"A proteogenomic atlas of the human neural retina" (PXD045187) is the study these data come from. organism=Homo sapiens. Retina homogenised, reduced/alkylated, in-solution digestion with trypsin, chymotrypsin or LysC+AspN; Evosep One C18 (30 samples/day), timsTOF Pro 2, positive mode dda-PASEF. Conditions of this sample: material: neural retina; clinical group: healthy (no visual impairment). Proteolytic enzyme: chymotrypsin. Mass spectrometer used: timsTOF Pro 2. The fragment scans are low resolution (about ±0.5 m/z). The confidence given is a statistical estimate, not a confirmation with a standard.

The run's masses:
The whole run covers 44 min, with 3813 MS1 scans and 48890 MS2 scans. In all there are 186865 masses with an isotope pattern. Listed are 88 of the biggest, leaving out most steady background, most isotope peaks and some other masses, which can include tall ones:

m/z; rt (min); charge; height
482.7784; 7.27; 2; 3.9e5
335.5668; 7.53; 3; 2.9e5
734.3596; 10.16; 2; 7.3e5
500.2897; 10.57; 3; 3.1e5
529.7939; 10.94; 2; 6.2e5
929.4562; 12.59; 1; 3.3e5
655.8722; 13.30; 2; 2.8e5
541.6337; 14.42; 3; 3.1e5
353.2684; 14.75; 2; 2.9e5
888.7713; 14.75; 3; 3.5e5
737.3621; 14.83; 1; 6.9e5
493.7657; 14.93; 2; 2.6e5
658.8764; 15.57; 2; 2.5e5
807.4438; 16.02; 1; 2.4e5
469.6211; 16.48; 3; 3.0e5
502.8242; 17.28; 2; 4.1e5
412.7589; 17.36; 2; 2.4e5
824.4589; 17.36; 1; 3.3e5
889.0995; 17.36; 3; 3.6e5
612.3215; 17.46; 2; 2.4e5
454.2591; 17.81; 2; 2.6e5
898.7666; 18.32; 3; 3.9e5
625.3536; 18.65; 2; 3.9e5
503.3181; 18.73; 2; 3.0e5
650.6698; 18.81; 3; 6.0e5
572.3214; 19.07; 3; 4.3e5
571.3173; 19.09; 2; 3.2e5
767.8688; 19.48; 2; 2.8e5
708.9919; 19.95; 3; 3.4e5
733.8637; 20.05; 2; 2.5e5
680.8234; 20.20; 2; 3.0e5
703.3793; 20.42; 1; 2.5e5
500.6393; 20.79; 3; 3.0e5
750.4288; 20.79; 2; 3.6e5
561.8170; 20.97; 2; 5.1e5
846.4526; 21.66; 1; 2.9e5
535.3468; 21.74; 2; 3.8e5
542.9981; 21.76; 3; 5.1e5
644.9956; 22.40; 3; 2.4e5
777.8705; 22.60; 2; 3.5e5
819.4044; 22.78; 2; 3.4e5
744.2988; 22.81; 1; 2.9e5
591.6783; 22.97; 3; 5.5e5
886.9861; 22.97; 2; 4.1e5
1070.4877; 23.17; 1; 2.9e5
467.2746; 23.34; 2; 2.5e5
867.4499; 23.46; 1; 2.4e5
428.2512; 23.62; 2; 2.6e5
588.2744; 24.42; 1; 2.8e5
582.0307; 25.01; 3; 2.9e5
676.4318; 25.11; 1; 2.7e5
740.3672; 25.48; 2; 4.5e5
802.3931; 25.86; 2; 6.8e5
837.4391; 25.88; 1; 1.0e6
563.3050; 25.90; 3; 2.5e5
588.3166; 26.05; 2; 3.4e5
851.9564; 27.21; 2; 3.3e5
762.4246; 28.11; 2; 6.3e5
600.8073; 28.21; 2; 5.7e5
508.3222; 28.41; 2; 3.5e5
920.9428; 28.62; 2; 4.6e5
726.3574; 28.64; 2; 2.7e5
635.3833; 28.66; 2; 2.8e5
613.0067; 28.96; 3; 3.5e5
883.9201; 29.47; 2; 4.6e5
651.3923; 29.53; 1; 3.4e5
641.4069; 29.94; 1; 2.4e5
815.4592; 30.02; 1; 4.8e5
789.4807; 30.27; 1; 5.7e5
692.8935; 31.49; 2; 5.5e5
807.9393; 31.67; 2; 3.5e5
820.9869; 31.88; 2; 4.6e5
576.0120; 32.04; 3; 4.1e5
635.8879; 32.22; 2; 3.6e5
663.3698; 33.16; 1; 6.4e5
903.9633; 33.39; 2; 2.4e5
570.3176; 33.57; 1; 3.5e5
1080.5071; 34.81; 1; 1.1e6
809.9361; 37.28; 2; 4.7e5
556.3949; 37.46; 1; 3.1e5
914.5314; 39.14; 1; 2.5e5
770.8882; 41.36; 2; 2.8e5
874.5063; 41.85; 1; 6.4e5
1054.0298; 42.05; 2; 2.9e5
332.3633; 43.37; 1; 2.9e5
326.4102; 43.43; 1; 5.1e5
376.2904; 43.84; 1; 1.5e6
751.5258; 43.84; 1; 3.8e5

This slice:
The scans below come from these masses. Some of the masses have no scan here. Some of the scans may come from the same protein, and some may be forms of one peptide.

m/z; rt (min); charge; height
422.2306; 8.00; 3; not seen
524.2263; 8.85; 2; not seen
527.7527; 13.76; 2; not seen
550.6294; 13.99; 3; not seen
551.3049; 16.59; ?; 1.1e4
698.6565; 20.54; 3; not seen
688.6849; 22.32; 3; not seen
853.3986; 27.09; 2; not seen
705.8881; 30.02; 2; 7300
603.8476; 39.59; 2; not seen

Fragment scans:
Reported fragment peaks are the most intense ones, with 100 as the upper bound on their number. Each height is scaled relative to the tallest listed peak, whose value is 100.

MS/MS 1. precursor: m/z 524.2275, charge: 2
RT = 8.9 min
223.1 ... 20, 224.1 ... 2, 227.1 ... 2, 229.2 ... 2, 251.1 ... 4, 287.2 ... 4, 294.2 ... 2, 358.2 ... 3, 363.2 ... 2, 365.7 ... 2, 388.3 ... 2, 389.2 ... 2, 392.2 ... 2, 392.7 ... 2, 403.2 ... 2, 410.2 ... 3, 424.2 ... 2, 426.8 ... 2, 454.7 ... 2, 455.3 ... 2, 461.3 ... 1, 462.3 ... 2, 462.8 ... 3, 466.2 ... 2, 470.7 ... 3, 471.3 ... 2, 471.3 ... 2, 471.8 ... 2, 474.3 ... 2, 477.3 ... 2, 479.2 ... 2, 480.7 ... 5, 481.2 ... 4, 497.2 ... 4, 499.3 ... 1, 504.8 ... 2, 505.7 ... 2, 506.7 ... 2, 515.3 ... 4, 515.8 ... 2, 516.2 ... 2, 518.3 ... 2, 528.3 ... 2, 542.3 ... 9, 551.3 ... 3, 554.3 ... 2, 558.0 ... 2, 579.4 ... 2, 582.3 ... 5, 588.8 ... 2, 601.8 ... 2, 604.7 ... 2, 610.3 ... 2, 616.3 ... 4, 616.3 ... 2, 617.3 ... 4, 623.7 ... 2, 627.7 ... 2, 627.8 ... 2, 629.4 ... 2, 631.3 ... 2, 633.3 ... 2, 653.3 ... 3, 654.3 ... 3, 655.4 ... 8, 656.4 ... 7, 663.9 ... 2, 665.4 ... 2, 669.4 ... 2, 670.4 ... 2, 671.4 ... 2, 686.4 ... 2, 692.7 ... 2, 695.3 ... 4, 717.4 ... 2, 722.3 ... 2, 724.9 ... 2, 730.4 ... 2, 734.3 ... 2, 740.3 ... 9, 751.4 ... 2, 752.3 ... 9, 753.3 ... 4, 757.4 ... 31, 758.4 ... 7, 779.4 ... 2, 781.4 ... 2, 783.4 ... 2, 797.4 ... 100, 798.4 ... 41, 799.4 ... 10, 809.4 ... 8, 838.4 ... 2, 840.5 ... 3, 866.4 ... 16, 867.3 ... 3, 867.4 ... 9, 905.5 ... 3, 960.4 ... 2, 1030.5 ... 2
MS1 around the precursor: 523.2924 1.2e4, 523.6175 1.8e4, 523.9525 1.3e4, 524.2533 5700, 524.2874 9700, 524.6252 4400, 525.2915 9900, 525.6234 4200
Putative peptide: SYGSRSGGGGY (confidence 99%)
Source protein: Serine/arginine-rich splicing factor 6 (SRSF6, Q13247)
Ion assignments:
* 223.1 = a2
* 251.1 = b2
* 410.2 = y5
* 480.7 = y10 2+
* 497.2 = y6
* 515.3 = p-H2O 2+
* 551.3 = b5
* 610.3 = a6
* 653.3 = y7
* 695.3 = b7
* 722.3 = y8-H2O
* 740.3 = y8
* 752.3 = b8
* 753.3 = b8 13C
* 779.4 = y9-H2O
* 797.4 = y9
* 798.4 = y9 13C
* 809.4 = b9
* 866.4 = b10
* 867.3 = b10 13C

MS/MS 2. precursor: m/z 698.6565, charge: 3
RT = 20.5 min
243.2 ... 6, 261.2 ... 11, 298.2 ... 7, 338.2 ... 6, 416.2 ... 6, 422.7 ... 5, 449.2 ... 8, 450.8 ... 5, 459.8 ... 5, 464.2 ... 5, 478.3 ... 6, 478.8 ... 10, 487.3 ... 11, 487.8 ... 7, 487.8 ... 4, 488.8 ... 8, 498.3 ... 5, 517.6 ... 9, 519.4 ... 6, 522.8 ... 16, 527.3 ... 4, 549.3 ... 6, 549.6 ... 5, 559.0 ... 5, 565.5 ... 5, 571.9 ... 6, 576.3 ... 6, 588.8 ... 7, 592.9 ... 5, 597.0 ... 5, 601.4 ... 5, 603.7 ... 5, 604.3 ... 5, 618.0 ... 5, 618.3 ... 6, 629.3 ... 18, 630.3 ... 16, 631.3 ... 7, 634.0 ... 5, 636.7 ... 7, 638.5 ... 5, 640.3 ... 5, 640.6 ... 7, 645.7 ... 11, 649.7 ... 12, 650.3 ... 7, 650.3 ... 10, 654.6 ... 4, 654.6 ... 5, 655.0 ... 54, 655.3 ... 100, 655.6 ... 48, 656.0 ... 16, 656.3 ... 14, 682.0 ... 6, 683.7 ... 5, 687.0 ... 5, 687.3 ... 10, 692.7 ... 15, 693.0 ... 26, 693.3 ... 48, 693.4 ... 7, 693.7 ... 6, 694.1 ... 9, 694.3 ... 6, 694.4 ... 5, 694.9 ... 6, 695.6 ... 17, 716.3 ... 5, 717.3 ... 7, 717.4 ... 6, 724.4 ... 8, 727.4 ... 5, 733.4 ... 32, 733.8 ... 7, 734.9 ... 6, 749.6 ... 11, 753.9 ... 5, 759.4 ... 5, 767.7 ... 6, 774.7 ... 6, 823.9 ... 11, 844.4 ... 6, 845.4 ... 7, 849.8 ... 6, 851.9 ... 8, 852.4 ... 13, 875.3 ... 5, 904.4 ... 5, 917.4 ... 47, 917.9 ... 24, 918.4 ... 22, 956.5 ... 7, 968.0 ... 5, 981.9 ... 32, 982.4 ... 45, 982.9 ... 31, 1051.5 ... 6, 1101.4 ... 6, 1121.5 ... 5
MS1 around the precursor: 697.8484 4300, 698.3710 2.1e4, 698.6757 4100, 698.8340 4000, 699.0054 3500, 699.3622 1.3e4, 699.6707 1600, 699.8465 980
Putative peptide: ERIDDSKEAMERANGMEL (confidence 99%)
Source protein: Transformer-2 protein homolog alpha (TRA2A, Q13595)
Ion assignments:
* 261.2 = y2
* 449.2 = y4
* 487.3 = b8 2+
* 522.8 = b9 2+
* 629.3 = b5
* 655.3 = b17 3+
* 693.0 = p-H2O 3+
* 716.3 = b6
* 724.4 = y13-H2O 2+
* 733.4 = y13 2+
* 844.4 = b7
* 851.9 = b15 2+
* 917.4 = b16 2+
* 982.4 = b17 2+
* 1121.5 = y10

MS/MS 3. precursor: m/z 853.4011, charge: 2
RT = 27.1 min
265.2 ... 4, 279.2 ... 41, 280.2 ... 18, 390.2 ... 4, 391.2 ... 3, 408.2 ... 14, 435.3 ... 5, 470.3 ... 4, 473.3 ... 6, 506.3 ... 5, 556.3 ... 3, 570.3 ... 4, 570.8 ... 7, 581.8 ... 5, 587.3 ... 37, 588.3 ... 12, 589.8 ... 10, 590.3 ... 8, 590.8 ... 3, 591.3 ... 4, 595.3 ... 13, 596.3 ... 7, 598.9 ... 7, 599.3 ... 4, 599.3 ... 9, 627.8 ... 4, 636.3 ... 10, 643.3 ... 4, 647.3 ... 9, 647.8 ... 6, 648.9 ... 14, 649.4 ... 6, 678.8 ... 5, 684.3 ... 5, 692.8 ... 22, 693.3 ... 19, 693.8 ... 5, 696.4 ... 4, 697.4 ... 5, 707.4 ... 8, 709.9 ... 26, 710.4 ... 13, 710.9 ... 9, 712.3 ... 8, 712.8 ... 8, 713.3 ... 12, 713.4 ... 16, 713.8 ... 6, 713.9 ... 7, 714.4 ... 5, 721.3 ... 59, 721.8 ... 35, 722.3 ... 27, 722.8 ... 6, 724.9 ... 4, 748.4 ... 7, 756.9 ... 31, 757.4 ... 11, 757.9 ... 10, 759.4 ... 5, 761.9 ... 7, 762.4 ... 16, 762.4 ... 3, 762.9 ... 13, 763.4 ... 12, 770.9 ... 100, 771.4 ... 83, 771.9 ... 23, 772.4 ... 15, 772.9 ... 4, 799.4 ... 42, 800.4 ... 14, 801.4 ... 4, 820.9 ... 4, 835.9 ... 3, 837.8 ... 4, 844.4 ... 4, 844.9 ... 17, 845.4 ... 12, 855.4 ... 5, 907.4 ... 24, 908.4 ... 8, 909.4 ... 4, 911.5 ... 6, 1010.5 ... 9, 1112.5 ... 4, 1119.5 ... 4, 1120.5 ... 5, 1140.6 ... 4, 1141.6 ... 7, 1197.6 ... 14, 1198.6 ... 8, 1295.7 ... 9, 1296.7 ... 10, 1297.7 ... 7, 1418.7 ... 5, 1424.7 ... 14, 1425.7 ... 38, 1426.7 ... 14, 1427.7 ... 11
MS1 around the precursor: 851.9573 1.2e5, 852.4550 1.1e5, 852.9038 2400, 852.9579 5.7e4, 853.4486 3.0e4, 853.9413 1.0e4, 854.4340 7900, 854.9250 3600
Putative peptide: TGSRANPDPNTC[Carbamidomethyl]LGVF (confidence 99%)
Source protein: Transformer-2 protein homolog alpha (TRA2A, Q13595)
Ion assignments:
* 265.2 = y2
* 435.3 = y4
* 473.3 = b5
* 570.3 = b6-NH3
* 587.3 = b6
* 588.3 = b6 13C
* 595.3 = y5
* 636.3 = b12 2+
* 684.3 = b7
* 692.8 = b13 2+
* 696.4 = y6
* 721.3 = b14 2+
* 770.9 = b15 2+
* 799.4 = b8
* 800.4 = b8 13C
* 907.4 = y8
* 908.4 = y8 13C
* 1010.5 = b10
* 1119.5 = y10
* 1424.7 = b14-NH3

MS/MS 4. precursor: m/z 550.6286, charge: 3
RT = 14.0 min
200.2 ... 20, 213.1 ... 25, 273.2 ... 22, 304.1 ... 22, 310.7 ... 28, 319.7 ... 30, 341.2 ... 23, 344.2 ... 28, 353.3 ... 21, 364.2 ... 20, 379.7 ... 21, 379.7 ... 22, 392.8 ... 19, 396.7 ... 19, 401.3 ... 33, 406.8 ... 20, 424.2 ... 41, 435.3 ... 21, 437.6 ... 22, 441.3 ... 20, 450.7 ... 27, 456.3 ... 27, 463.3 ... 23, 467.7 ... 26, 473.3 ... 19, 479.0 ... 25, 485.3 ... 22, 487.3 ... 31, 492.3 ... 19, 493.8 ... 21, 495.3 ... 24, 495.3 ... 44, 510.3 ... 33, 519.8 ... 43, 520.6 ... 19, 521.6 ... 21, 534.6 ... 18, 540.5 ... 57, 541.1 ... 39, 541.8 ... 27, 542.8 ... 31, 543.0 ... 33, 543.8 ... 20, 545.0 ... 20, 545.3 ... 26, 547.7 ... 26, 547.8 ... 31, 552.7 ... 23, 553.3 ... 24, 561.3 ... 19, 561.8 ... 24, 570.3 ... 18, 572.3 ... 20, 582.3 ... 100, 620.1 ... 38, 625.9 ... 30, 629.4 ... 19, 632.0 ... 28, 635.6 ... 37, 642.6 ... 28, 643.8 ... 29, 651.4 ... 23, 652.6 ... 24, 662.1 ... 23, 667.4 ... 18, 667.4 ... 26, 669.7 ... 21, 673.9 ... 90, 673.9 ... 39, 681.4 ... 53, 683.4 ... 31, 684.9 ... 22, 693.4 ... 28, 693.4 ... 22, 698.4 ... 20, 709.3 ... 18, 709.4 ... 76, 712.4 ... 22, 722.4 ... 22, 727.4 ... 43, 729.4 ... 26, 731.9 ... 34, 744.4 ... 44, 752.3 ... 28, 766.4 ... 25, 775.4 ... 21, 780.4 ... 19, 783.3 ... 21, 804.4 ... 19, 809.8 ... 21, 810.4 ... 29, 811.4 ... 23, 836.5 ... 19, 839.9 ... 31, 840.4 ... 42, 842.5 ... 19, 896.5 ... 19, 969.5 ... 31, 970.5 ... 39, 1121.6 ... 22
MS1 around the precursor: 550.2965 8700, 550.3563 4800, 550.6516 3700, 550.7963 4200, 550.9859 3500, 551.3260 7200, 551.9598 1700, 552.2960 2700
Putative peptide: TSDPKPTIEVSGKKY (confidence 99%)
Source protein: Glutathione reductase, mitochondrial (GSR, P00390)
Ion assignments:
* 304.1 = b3
* 364.2 = b7 2+
* 401.3 = b4
* 485.3 = b9 2+
* 495.3 = y4
* 561.3 = y10 2+
* 582.3 = y5
* 673.9 = y12 2+
* 681.4 = y6
* 709.3 = b7-H2O
* 727.4 = b7
* 810.4 = y7
* 840.4 = b8
* 969.5 = b9
* 1121.6 = y10

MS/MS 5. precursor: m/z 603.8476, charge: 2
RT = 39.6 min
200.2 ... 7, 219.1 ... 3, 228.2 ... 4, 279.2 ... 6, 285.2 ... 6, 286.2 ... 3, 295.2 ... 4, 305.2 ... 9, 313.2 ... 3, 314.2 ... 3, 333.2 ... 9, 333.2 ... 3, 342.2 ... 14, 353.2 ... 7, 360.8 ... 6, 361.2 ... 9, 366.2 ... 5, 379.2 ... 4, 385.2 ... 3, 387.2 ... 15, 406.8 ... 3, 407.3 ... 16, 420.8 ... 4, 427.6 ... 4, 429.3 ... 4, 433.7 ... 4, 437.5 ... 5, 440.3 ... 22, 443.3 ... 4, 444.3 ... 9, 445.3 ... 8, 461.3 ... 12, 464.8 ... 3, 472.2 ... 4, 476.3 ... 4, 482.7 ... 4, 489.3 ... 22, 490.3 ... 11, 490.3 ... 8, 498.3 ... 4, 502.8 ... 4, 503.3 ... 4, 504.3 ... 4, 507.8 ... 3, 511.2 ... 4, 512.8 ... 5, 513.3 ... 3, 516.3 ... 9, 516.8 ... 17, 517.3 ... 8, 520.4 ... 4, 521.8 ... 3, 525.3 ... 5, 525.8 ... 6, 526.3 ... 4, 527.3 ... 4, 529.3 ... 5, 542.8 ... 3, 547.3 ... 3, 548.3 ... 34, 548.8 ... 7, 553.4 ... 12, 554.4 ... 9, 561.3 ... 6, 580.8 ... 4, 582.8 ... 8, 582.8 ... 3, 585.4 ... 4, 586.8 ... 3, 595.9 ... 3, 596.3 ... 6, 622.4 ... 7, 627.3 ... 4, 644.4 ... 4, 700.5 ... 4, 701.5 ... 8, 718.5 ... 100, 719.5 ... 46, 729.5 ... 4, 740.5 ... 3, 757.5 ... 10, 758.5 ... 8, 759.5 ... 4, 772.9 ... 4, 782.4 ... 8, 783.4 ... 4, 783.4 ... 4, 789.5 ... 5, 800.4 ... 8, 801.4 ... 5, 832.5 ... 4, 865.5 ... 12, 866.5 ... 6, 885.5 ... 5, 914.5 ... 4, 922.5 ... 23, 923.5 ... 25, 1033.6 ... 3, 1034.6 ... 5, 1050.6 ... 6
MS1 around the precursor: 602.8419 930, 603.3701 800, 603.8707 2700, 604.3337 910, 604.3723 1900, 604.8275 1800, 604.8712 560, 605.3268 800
Putative peptide: GVQGFPTIKIF (confidence 99%)
Source protein: Protein disulfide-isomerase A6 (PDIA6, Q15084)
Ion assignments:
* 279.2 = y2
* 285.2 = b3
* 314.2 = a4
* 342.2 = b4
* 407.3 = y3
* 461.3 = a5
* 472.2 = b5-NH3
* 489.3 = b5
* 503.3 = y4-NH3
* 516.8 = y9-H2O 2+
* 520.4 = y4
* 700.5 = y6-H2O
* 701.5 = y6-NH3
* 718.5 = y6
* 719.5 = y6 13C
* 782.4 = b8-H2O
* 800.4 = b8
* 801.4 = b8 13C
* 865.5 = y7
* 866.5 = y7 13C
* 922.5 = y8
* 1033.6 = y9-NH3
* 1050.6 = y9

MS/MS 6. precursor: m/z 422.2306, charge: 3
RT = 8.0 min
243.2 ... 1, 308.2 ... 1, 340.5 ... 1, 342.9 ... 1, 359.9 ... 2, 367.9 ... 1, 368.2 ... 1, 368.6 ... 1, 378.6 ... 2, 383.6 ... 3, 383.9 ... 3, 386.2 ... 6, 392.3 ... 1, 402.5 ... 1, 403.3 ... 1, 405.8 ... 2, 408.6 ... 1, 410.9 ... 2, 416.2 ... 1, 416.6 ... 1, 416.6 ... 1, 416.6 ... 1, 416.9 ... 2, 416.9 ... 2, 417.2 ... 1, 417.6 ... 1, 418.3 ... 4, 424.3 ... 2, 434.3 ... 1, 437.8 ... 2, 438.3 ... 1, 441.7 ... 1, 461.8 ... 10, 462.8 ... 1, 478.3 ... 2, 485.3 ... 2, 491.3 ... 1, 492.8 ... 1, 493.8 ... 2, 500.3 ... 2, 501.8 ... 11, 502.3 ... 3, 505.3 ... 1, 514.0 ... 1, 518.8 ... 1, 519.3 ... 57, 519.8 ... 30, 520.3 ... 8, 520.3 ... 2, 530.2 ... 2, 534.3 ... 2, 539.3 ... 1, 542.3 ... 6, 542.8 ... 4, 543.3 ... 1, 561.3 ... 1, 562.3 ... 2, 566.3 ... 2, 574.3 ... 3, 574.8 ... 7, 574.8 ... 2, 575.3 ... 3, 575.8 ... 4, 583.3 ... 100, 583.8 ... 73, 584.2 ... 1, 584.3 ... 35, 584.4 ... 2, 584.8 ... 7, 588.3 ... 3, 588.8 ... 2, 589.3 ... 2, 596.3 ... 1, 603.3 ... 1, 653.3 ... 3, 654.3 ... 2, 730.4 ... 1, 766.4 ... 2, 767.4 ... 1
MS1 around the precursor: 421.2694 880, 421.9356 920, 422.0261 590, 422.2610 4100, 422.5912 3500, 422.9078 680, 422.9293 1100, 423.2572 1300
Putative peptide: VKDRLGGRSGGY (confidence 99%)
Source protein: Protein disulfide-isomerase A6 (PDIA6, Q15084)
Ion assignments:
* 383.9 = y8 2+
* 461.8 = y9 2+
* 485.3 = b9 2+
* 519.3 = y10 2+
* 542.3 = b11 2+
* 583.3 = y11 2+
* 653.3 = y7
* 654.3 = y7 13C
* 766.4 = y8
* 767.4 = y8 13C

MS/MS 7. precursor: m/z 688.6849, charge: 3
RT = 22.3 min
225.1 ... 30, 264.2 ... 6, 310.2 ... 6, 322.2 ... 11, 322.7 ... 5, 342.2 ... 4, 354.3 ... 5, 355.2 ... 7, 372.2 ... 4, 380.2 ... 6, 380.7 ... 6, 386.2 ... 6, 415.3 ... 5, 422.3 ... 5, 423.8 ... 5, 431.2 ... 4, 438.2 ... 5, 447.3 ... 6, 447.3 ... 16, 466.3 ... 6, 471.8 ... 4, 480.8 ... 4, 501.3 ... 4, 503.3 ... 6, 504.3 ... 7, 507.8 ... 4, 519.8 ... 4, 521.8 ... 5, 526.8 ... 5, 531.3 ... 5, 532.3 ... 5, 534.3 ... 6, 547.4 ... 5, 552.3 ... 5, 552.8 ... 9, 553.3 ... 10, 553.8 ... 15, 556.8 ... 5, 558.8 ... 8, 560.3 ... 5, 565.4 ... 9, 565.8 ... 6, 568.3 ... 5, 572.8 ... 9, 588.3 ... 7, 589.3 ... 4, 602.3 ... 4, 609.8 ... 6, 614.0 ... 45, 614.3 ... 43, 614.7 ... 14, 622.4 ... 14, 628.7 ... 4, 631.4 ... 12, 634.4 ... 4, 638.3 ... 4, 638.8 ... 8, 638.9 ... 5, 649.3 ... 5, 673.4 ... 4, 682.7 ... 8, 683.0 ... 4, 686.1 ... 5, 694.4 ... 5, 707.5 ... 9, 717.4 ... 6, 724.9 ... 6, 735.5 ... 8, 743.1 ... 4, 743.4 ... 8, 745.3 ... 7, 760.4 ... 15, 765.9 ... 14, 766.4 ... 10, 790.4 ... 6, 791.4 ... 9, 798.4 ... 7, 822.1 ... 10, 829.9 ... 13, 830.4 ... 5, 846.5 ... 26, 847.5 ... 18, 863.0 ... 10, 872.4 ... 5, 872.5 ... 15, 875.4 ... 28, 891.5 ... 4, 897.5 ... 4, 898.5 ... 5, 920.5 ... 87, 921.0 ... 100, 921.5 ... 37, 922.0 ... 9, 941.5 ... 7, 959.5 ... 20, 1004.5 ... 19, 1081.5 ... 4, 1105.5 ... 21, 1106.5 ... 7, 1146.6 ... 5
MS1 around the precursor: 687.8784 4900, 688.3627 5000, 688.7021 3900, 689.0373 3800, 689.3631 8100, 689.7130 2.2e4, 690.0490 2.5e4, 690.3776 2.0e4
Putative peptide: SHPPIGTVGLTEDEAIHKY (confidence 99%)
Source protein: Glutathione reductase, mitochondrial (GSR, P00390)
Ion assignments:
* 225.1 = b2
* 310.2 = y2
* 322.2 = b3
* 423.8 = b9 2+
* 447.3 = y3
* 553.3 = y9 2+
* 560.3 = y4
* 609.8 = y10 2+
* 614.0 = y17 3+
* 631.4 = y5
* 638.3 = y11 2+
* 717.4 = b14 2+
* 743.4 = y6-NH3
* 760.4 = y6
* 846.5 = b9
* 847.5 = b9 13C
* 863.0 = y16-H2O 2+
* 875.4 = y7
* 920.5 = y17 2+
* 959.5 = b10
* 1004.5 = y8
* 1105.5 = y9
* 1106.5 = y9 13C

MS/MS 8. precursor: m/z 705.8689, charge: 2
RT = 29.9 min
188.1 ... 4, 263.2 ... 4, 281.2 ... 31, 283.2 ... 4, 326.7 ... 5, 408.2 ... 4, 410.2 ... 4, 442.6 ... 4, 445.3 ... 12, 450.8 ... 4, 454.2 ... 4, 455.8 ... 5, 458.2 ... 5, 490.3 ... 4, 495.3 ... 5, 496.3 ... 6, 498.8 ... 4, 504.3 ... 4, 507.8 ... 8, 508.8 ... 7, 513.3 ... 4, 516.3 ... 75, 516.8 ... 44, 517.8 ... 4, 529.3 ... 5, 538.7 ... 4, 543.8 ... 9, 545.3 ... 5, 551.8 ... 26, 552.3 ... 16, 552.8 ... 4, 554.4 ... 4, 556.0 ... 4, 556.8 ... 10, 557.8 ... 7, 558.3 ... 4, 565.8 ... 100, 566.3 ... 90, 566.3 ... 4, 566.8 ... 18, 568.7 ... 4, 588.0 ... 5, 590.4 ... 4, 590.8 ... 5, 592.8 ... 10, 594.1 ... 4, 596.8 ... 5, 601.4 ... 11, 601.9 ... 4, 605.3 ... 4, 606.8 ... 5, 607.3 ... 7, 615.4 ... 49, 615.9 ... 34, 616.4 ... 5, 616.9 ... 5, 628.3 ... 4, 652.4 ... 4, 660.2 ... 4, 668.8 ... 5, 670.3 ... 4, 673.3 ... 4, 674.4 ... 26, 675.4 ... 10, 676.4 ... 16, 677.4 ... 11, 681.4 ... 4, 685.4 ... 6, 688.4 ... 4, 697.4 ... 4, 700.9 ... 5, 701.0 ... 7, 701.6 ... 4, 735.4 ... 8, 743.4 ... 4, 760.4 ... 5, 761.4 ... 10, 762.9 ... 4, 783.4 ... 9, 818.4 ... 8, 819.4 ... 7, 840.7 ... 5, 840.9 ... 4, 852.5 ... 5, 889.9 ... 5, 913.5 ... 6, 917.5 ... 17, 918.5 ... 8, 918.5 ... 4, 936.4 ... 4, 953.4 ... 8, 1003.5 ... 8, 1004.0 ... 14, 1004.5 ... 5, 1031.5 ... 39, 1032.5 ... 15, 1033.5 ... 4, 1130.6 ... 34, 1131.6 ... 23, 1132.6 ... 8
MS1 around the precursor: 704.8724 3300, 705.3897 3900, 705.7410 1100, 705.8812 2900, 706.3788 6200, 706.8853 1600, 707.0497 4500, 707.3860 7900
Putative peptide: SRYGPLSGVNVVY (confidence 99%)
Source protein: Transformer-2 protein homolog alpha (TRA2A, Q13595)
Ion assignments:
* 263.2 = y2-H2O
* 281.2 = y2
* 516.3 = b10 2+
* 565.8 = b11 2+
* 615.4 = b12 2+
* 674.4 = b6
* 675.4 = b6 13C
* 743.4 = b7-H2O
* 761.4 = b7
* 818.4 = b8
* 917.5 = b9
* 918.5 = b9 13C
* 1003.5 = a10
* 1031.5 = b10
* 1032.5 = b10 13C
* 1130.6 = b11
* 1131.6 = b11 13C

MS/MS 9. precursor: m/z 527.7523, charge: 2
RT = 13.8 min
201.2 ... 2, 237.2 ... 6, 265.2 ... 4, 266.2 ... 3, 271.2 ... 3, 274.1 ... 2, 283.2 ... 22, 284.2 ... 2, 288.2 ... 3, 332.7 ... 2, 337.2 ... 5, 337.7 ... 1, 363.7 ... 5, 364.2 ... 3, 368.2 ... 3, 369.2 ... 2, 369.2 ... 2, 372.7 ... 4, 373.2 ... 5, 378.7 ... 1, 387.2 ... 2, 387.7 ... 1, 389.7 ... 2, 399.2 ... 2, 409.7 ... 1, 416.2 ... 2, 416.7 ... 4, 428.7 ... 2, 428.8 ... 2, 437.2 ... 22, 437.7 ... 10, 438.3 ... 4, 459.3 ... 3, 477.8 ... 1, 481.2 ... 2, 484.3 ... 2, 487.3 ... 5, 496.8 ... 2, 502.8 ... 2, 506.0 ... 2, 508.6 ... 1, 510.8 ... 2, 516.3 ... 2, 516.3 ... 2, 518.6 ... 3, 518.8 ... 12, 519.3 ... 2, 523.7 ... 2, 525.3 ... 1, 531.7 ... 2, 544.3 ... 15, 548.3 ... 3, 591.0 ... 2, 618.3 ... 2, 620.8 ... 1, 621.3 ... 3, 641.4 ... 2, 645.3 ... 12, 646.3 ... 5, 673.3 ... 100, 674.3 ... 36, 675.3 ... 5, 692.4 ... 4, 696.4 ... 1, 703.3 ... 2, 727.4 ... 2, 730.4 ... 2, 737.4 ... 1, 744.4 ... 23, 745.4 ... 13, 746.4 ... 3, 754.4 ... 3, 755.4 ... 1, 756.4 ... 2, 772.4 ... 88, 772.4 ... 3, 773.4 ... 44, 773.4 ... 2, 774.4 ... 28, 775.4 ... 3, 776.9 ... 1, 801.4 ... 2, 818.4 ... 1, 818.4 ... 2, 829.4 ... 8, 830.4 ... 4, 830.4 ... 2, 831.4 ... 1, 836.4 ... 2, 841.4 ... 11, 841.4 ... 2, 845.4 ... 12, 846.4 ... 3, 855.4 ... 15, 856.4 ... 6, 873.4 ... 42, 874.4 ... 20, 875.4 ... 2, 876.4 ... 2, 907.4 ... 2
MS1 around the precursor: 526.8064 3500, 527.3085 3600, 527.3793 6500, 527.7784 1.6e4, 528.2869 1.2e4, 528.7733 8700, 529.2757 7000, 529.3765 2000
Putative peptide: MRQAGEVTY (confidence 99%)
Source protein: Serine/arginine-rich splicing factor 6 (SRSF6, Q13247) (or a close relative)
Ion assignments:
* 265.2 = y2-H2O
* 271.2 = b2-NH3
* 283.2 = y2
* 288.2 = b2
* 364.2 = y3-H2O
* 416.2 = b3
* 437.2 = b8 2+
* 459.3 = a4
* 487.3 = b4
* 516.3 = a5
* 518.8 = p-H2O 2+
* 544.3 = b5
* 621.3 = y6-H2O
* 645.3 = a6
* 673.3 = b6
* 674.3 = b6 13C
* 744.4 = a7
* 754.4 = b7-H2O
* 772.4 = b7
* 845.4 = a8
* 855.4 = b8-H2O
* 873.4 = b8
* 874.4 = b8 13C

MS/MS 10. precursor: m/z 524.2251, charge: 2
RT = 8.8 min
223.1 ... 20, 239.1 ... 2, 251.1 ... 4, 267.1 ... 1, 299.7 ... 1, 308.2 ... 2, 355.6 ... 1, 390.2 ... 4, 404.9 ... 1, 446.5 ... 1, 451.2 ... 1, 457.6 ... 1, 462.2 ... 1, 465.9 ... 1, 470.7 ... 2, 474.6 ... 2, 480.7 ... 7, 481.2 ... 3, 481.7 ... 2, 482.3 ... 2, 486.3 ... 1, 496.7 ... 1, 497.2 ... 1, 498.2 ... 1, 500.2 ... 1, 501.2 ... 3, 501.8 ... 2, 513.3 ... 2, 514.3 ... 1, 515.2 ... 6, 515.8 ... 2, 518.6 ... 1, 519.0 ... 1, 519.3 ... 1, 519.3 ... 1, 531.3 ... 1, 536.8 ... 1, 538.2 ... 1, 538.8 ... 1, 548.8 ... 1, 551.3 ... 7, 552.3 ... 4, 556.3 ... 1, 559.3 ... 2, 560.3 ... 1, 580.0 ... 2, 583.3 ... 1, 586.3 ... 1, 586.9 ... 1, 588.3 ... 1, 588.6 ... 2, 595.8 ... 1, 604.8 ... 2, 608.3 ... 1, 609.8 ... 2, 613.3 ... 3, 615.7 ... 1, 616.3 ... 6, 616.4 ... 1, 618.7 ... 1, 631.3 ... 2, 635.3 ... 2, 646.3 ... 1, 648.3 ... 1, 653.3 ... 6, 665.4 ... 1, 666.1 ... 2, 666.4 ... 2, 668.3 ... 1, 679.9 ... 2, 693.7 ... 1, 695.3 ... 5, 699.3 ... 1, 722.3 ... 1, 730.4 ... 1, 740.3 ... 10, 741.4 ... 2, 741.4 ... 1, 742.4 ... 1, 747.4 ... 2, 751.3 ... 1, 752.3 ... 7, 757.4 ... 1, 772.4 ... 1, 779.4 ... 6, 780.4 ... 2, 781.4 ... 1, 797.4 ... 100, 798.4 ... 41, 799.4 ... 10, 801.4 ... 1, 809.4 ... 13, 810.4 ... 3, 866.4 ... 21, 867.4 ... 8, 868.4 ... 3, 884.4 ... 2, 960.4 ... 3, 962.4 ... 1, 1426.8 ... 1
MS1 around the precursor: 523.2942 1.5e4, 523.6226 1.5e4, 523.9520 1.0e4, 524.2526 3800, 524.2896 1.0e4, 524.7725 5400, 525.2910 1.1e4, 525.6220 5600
The same precursor as scan 1 and at about the same time. Shared peaks include that scan's b7, b8, b9, b10, y7, y8, y9 and y10 2+.
Putative peptide: SYGSRSGGGGY (confidence 99%)
Source protein: Serine/arginine-rich splicing factor 6 (SRSF6, Q13247)
Ion assignments:
* 223.1 = a2
* 239.1 = y2
* 251.1 = b2
* 390.2 = y9-H2O 2+
* 480.7 = y10 2+
* 515.2 = p-H2O 2+
* 551.3 = b5
* 653.3 = y7
* 695.3 = b7
* 740.3 = y8
* 741.4 = y8 13C
* 752.3 = b8
* 779.4 = y9-H2O
* 797.4 = y9
* 798.4 = y9 13C
* 809.4 = b9
* 810.4 = b9 13C
* 866.4 = b10
* 867.4 = b10 13C
* 960.4 = y10

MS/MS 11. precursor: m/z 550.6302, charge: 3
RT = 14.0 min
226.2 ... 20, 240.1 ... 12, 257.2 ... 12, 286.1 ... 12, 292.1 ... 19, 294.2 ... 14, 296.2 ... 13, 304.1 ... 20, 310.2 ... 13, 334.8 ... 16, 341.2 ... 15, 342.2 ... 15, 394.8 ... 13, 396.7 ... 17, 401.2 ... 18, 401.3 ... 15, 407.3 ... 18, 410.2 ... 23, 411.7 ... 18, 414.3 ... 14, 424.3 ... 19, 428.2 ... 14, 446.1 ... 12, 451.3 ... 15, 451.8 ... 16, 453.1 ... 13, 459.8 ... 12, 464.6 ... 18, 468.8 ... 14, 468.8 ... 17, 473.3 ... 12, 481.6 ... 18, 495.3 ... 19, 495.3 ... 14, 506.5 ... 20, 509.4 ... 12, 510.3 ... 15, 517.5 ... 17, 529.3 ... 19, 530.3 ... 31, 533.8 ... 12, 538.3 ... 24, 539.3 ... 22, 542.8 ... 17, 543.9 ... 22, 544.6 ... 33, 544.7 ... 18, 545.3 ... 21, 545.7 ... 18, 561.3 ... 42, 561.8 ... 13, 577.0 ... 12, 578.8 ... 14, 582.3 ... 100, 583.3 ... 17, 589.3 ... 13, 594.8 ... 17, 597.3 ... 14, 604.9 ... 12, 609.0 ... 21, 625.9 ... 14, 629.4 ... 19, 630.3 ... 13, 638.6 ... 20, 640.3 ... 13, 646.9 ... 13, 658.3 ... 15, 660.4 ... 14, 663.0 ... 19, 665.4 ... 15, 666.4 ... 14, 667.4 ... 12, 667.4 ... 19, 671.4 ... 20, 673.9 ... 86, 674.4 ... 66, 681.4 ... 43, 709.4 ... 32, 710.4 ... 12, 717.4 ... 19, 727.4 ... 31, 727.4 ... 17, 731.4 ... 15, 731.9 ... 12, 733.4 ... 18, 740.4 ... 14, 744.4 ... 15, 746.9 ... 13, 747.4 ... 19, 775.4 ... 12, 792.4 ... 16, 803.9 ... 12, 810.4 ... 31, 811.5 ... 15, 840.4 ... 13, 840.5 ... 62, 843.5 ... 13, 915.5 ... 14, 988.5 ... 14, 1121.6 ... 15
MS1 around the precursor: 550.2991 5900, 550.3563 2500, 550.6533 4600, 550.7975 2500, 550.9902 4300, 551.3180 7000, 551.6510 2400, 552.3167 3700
The same precursor as scan 4 and at about the same time. The peaks in common include that scan's b8, y4, y5, y6, y7, y10, y10 2+ and y12 2+.
Putative peptide: TSDPKPTIEVSGKKY (confidence 99%)
Source protein: Glutathione reductase, mitochondrial (GSR, P00390)
Ion assignments:
* 286.1 = b3-H2O
* 292.1 = y2-H2O or y5 2+
* 304.1 = b3
* 310.2 = y2
* 401.2 = b4
* 495.3 = y4
* 529.3 = b5
* 544.6 = p-H2O 3+
* 561.3 = y10 2+
* 582.3 = y5
* 583.3 = y5 13C
* 673.9 = y12 2+
* 681.4 = y6
* 709.4 = b7-H2O
* 710.4 = b7-H2O 13C
* 727.4 = b7
* 731.4 = y13 2+
* 810.4 = y7
* 811.5 = y7 13C
* 840.5 = b8
* 1121.6 = y10

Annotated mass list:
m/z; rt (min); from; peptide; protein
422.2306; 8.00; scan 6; VKDRLGGRSGGY; PDIA6
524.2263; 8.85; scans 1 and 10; SYGSRSGGGGY; SRSF6
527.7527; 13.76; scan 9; MRQAGEVTY; SRSF6 (or a close relative)
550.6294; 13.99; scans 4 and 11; TSDPKPTIEVSGKKY; GSR
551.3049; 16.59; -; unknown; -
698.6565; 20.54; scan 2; ERIDDSKEAMERANGMEL; TRA2A
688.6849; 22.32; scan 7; SHPPIGTVGLTEDEAIHKY; GSR
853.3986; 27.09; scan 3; TGSRANPDPNTC[Carbamidomethyl]LGVF; TRA2A
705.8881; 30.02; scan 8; SRYGPLSGVNVVY; TRA2A
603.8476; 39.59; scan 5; GVQGFPTIKIF; PDIA6

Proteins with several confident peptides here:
- Scans 1, 9 and 10: 2 peptides of Serine/arginine-rich splicing factor 6 (SRSF6, Q13247). These scans cover residues 81-91 and 130-138 of its 344 residues. 1 of the peptides could also come from a close relative.
- Scans 2, 3 and 8: 3 peptides of Transformer-2 protein homolog alpha (TRA2A, Q13595). These scans cover residues 109-124, 140-152 and 168-185 of its 282 residues.
- Scans 4, 7 and 11: 2 peptides of Glutathione reductase, mitochondrial (GSR, P00390). These scans cover residues 177-191 and 417-435 of its 522 residues.
- Scans 5 and 6: 2 peptides of Protein disulfide-isomerase A6 (PDIA6, Q15084). These scans cover residues 94-104 and 135-146 of its 440 residues.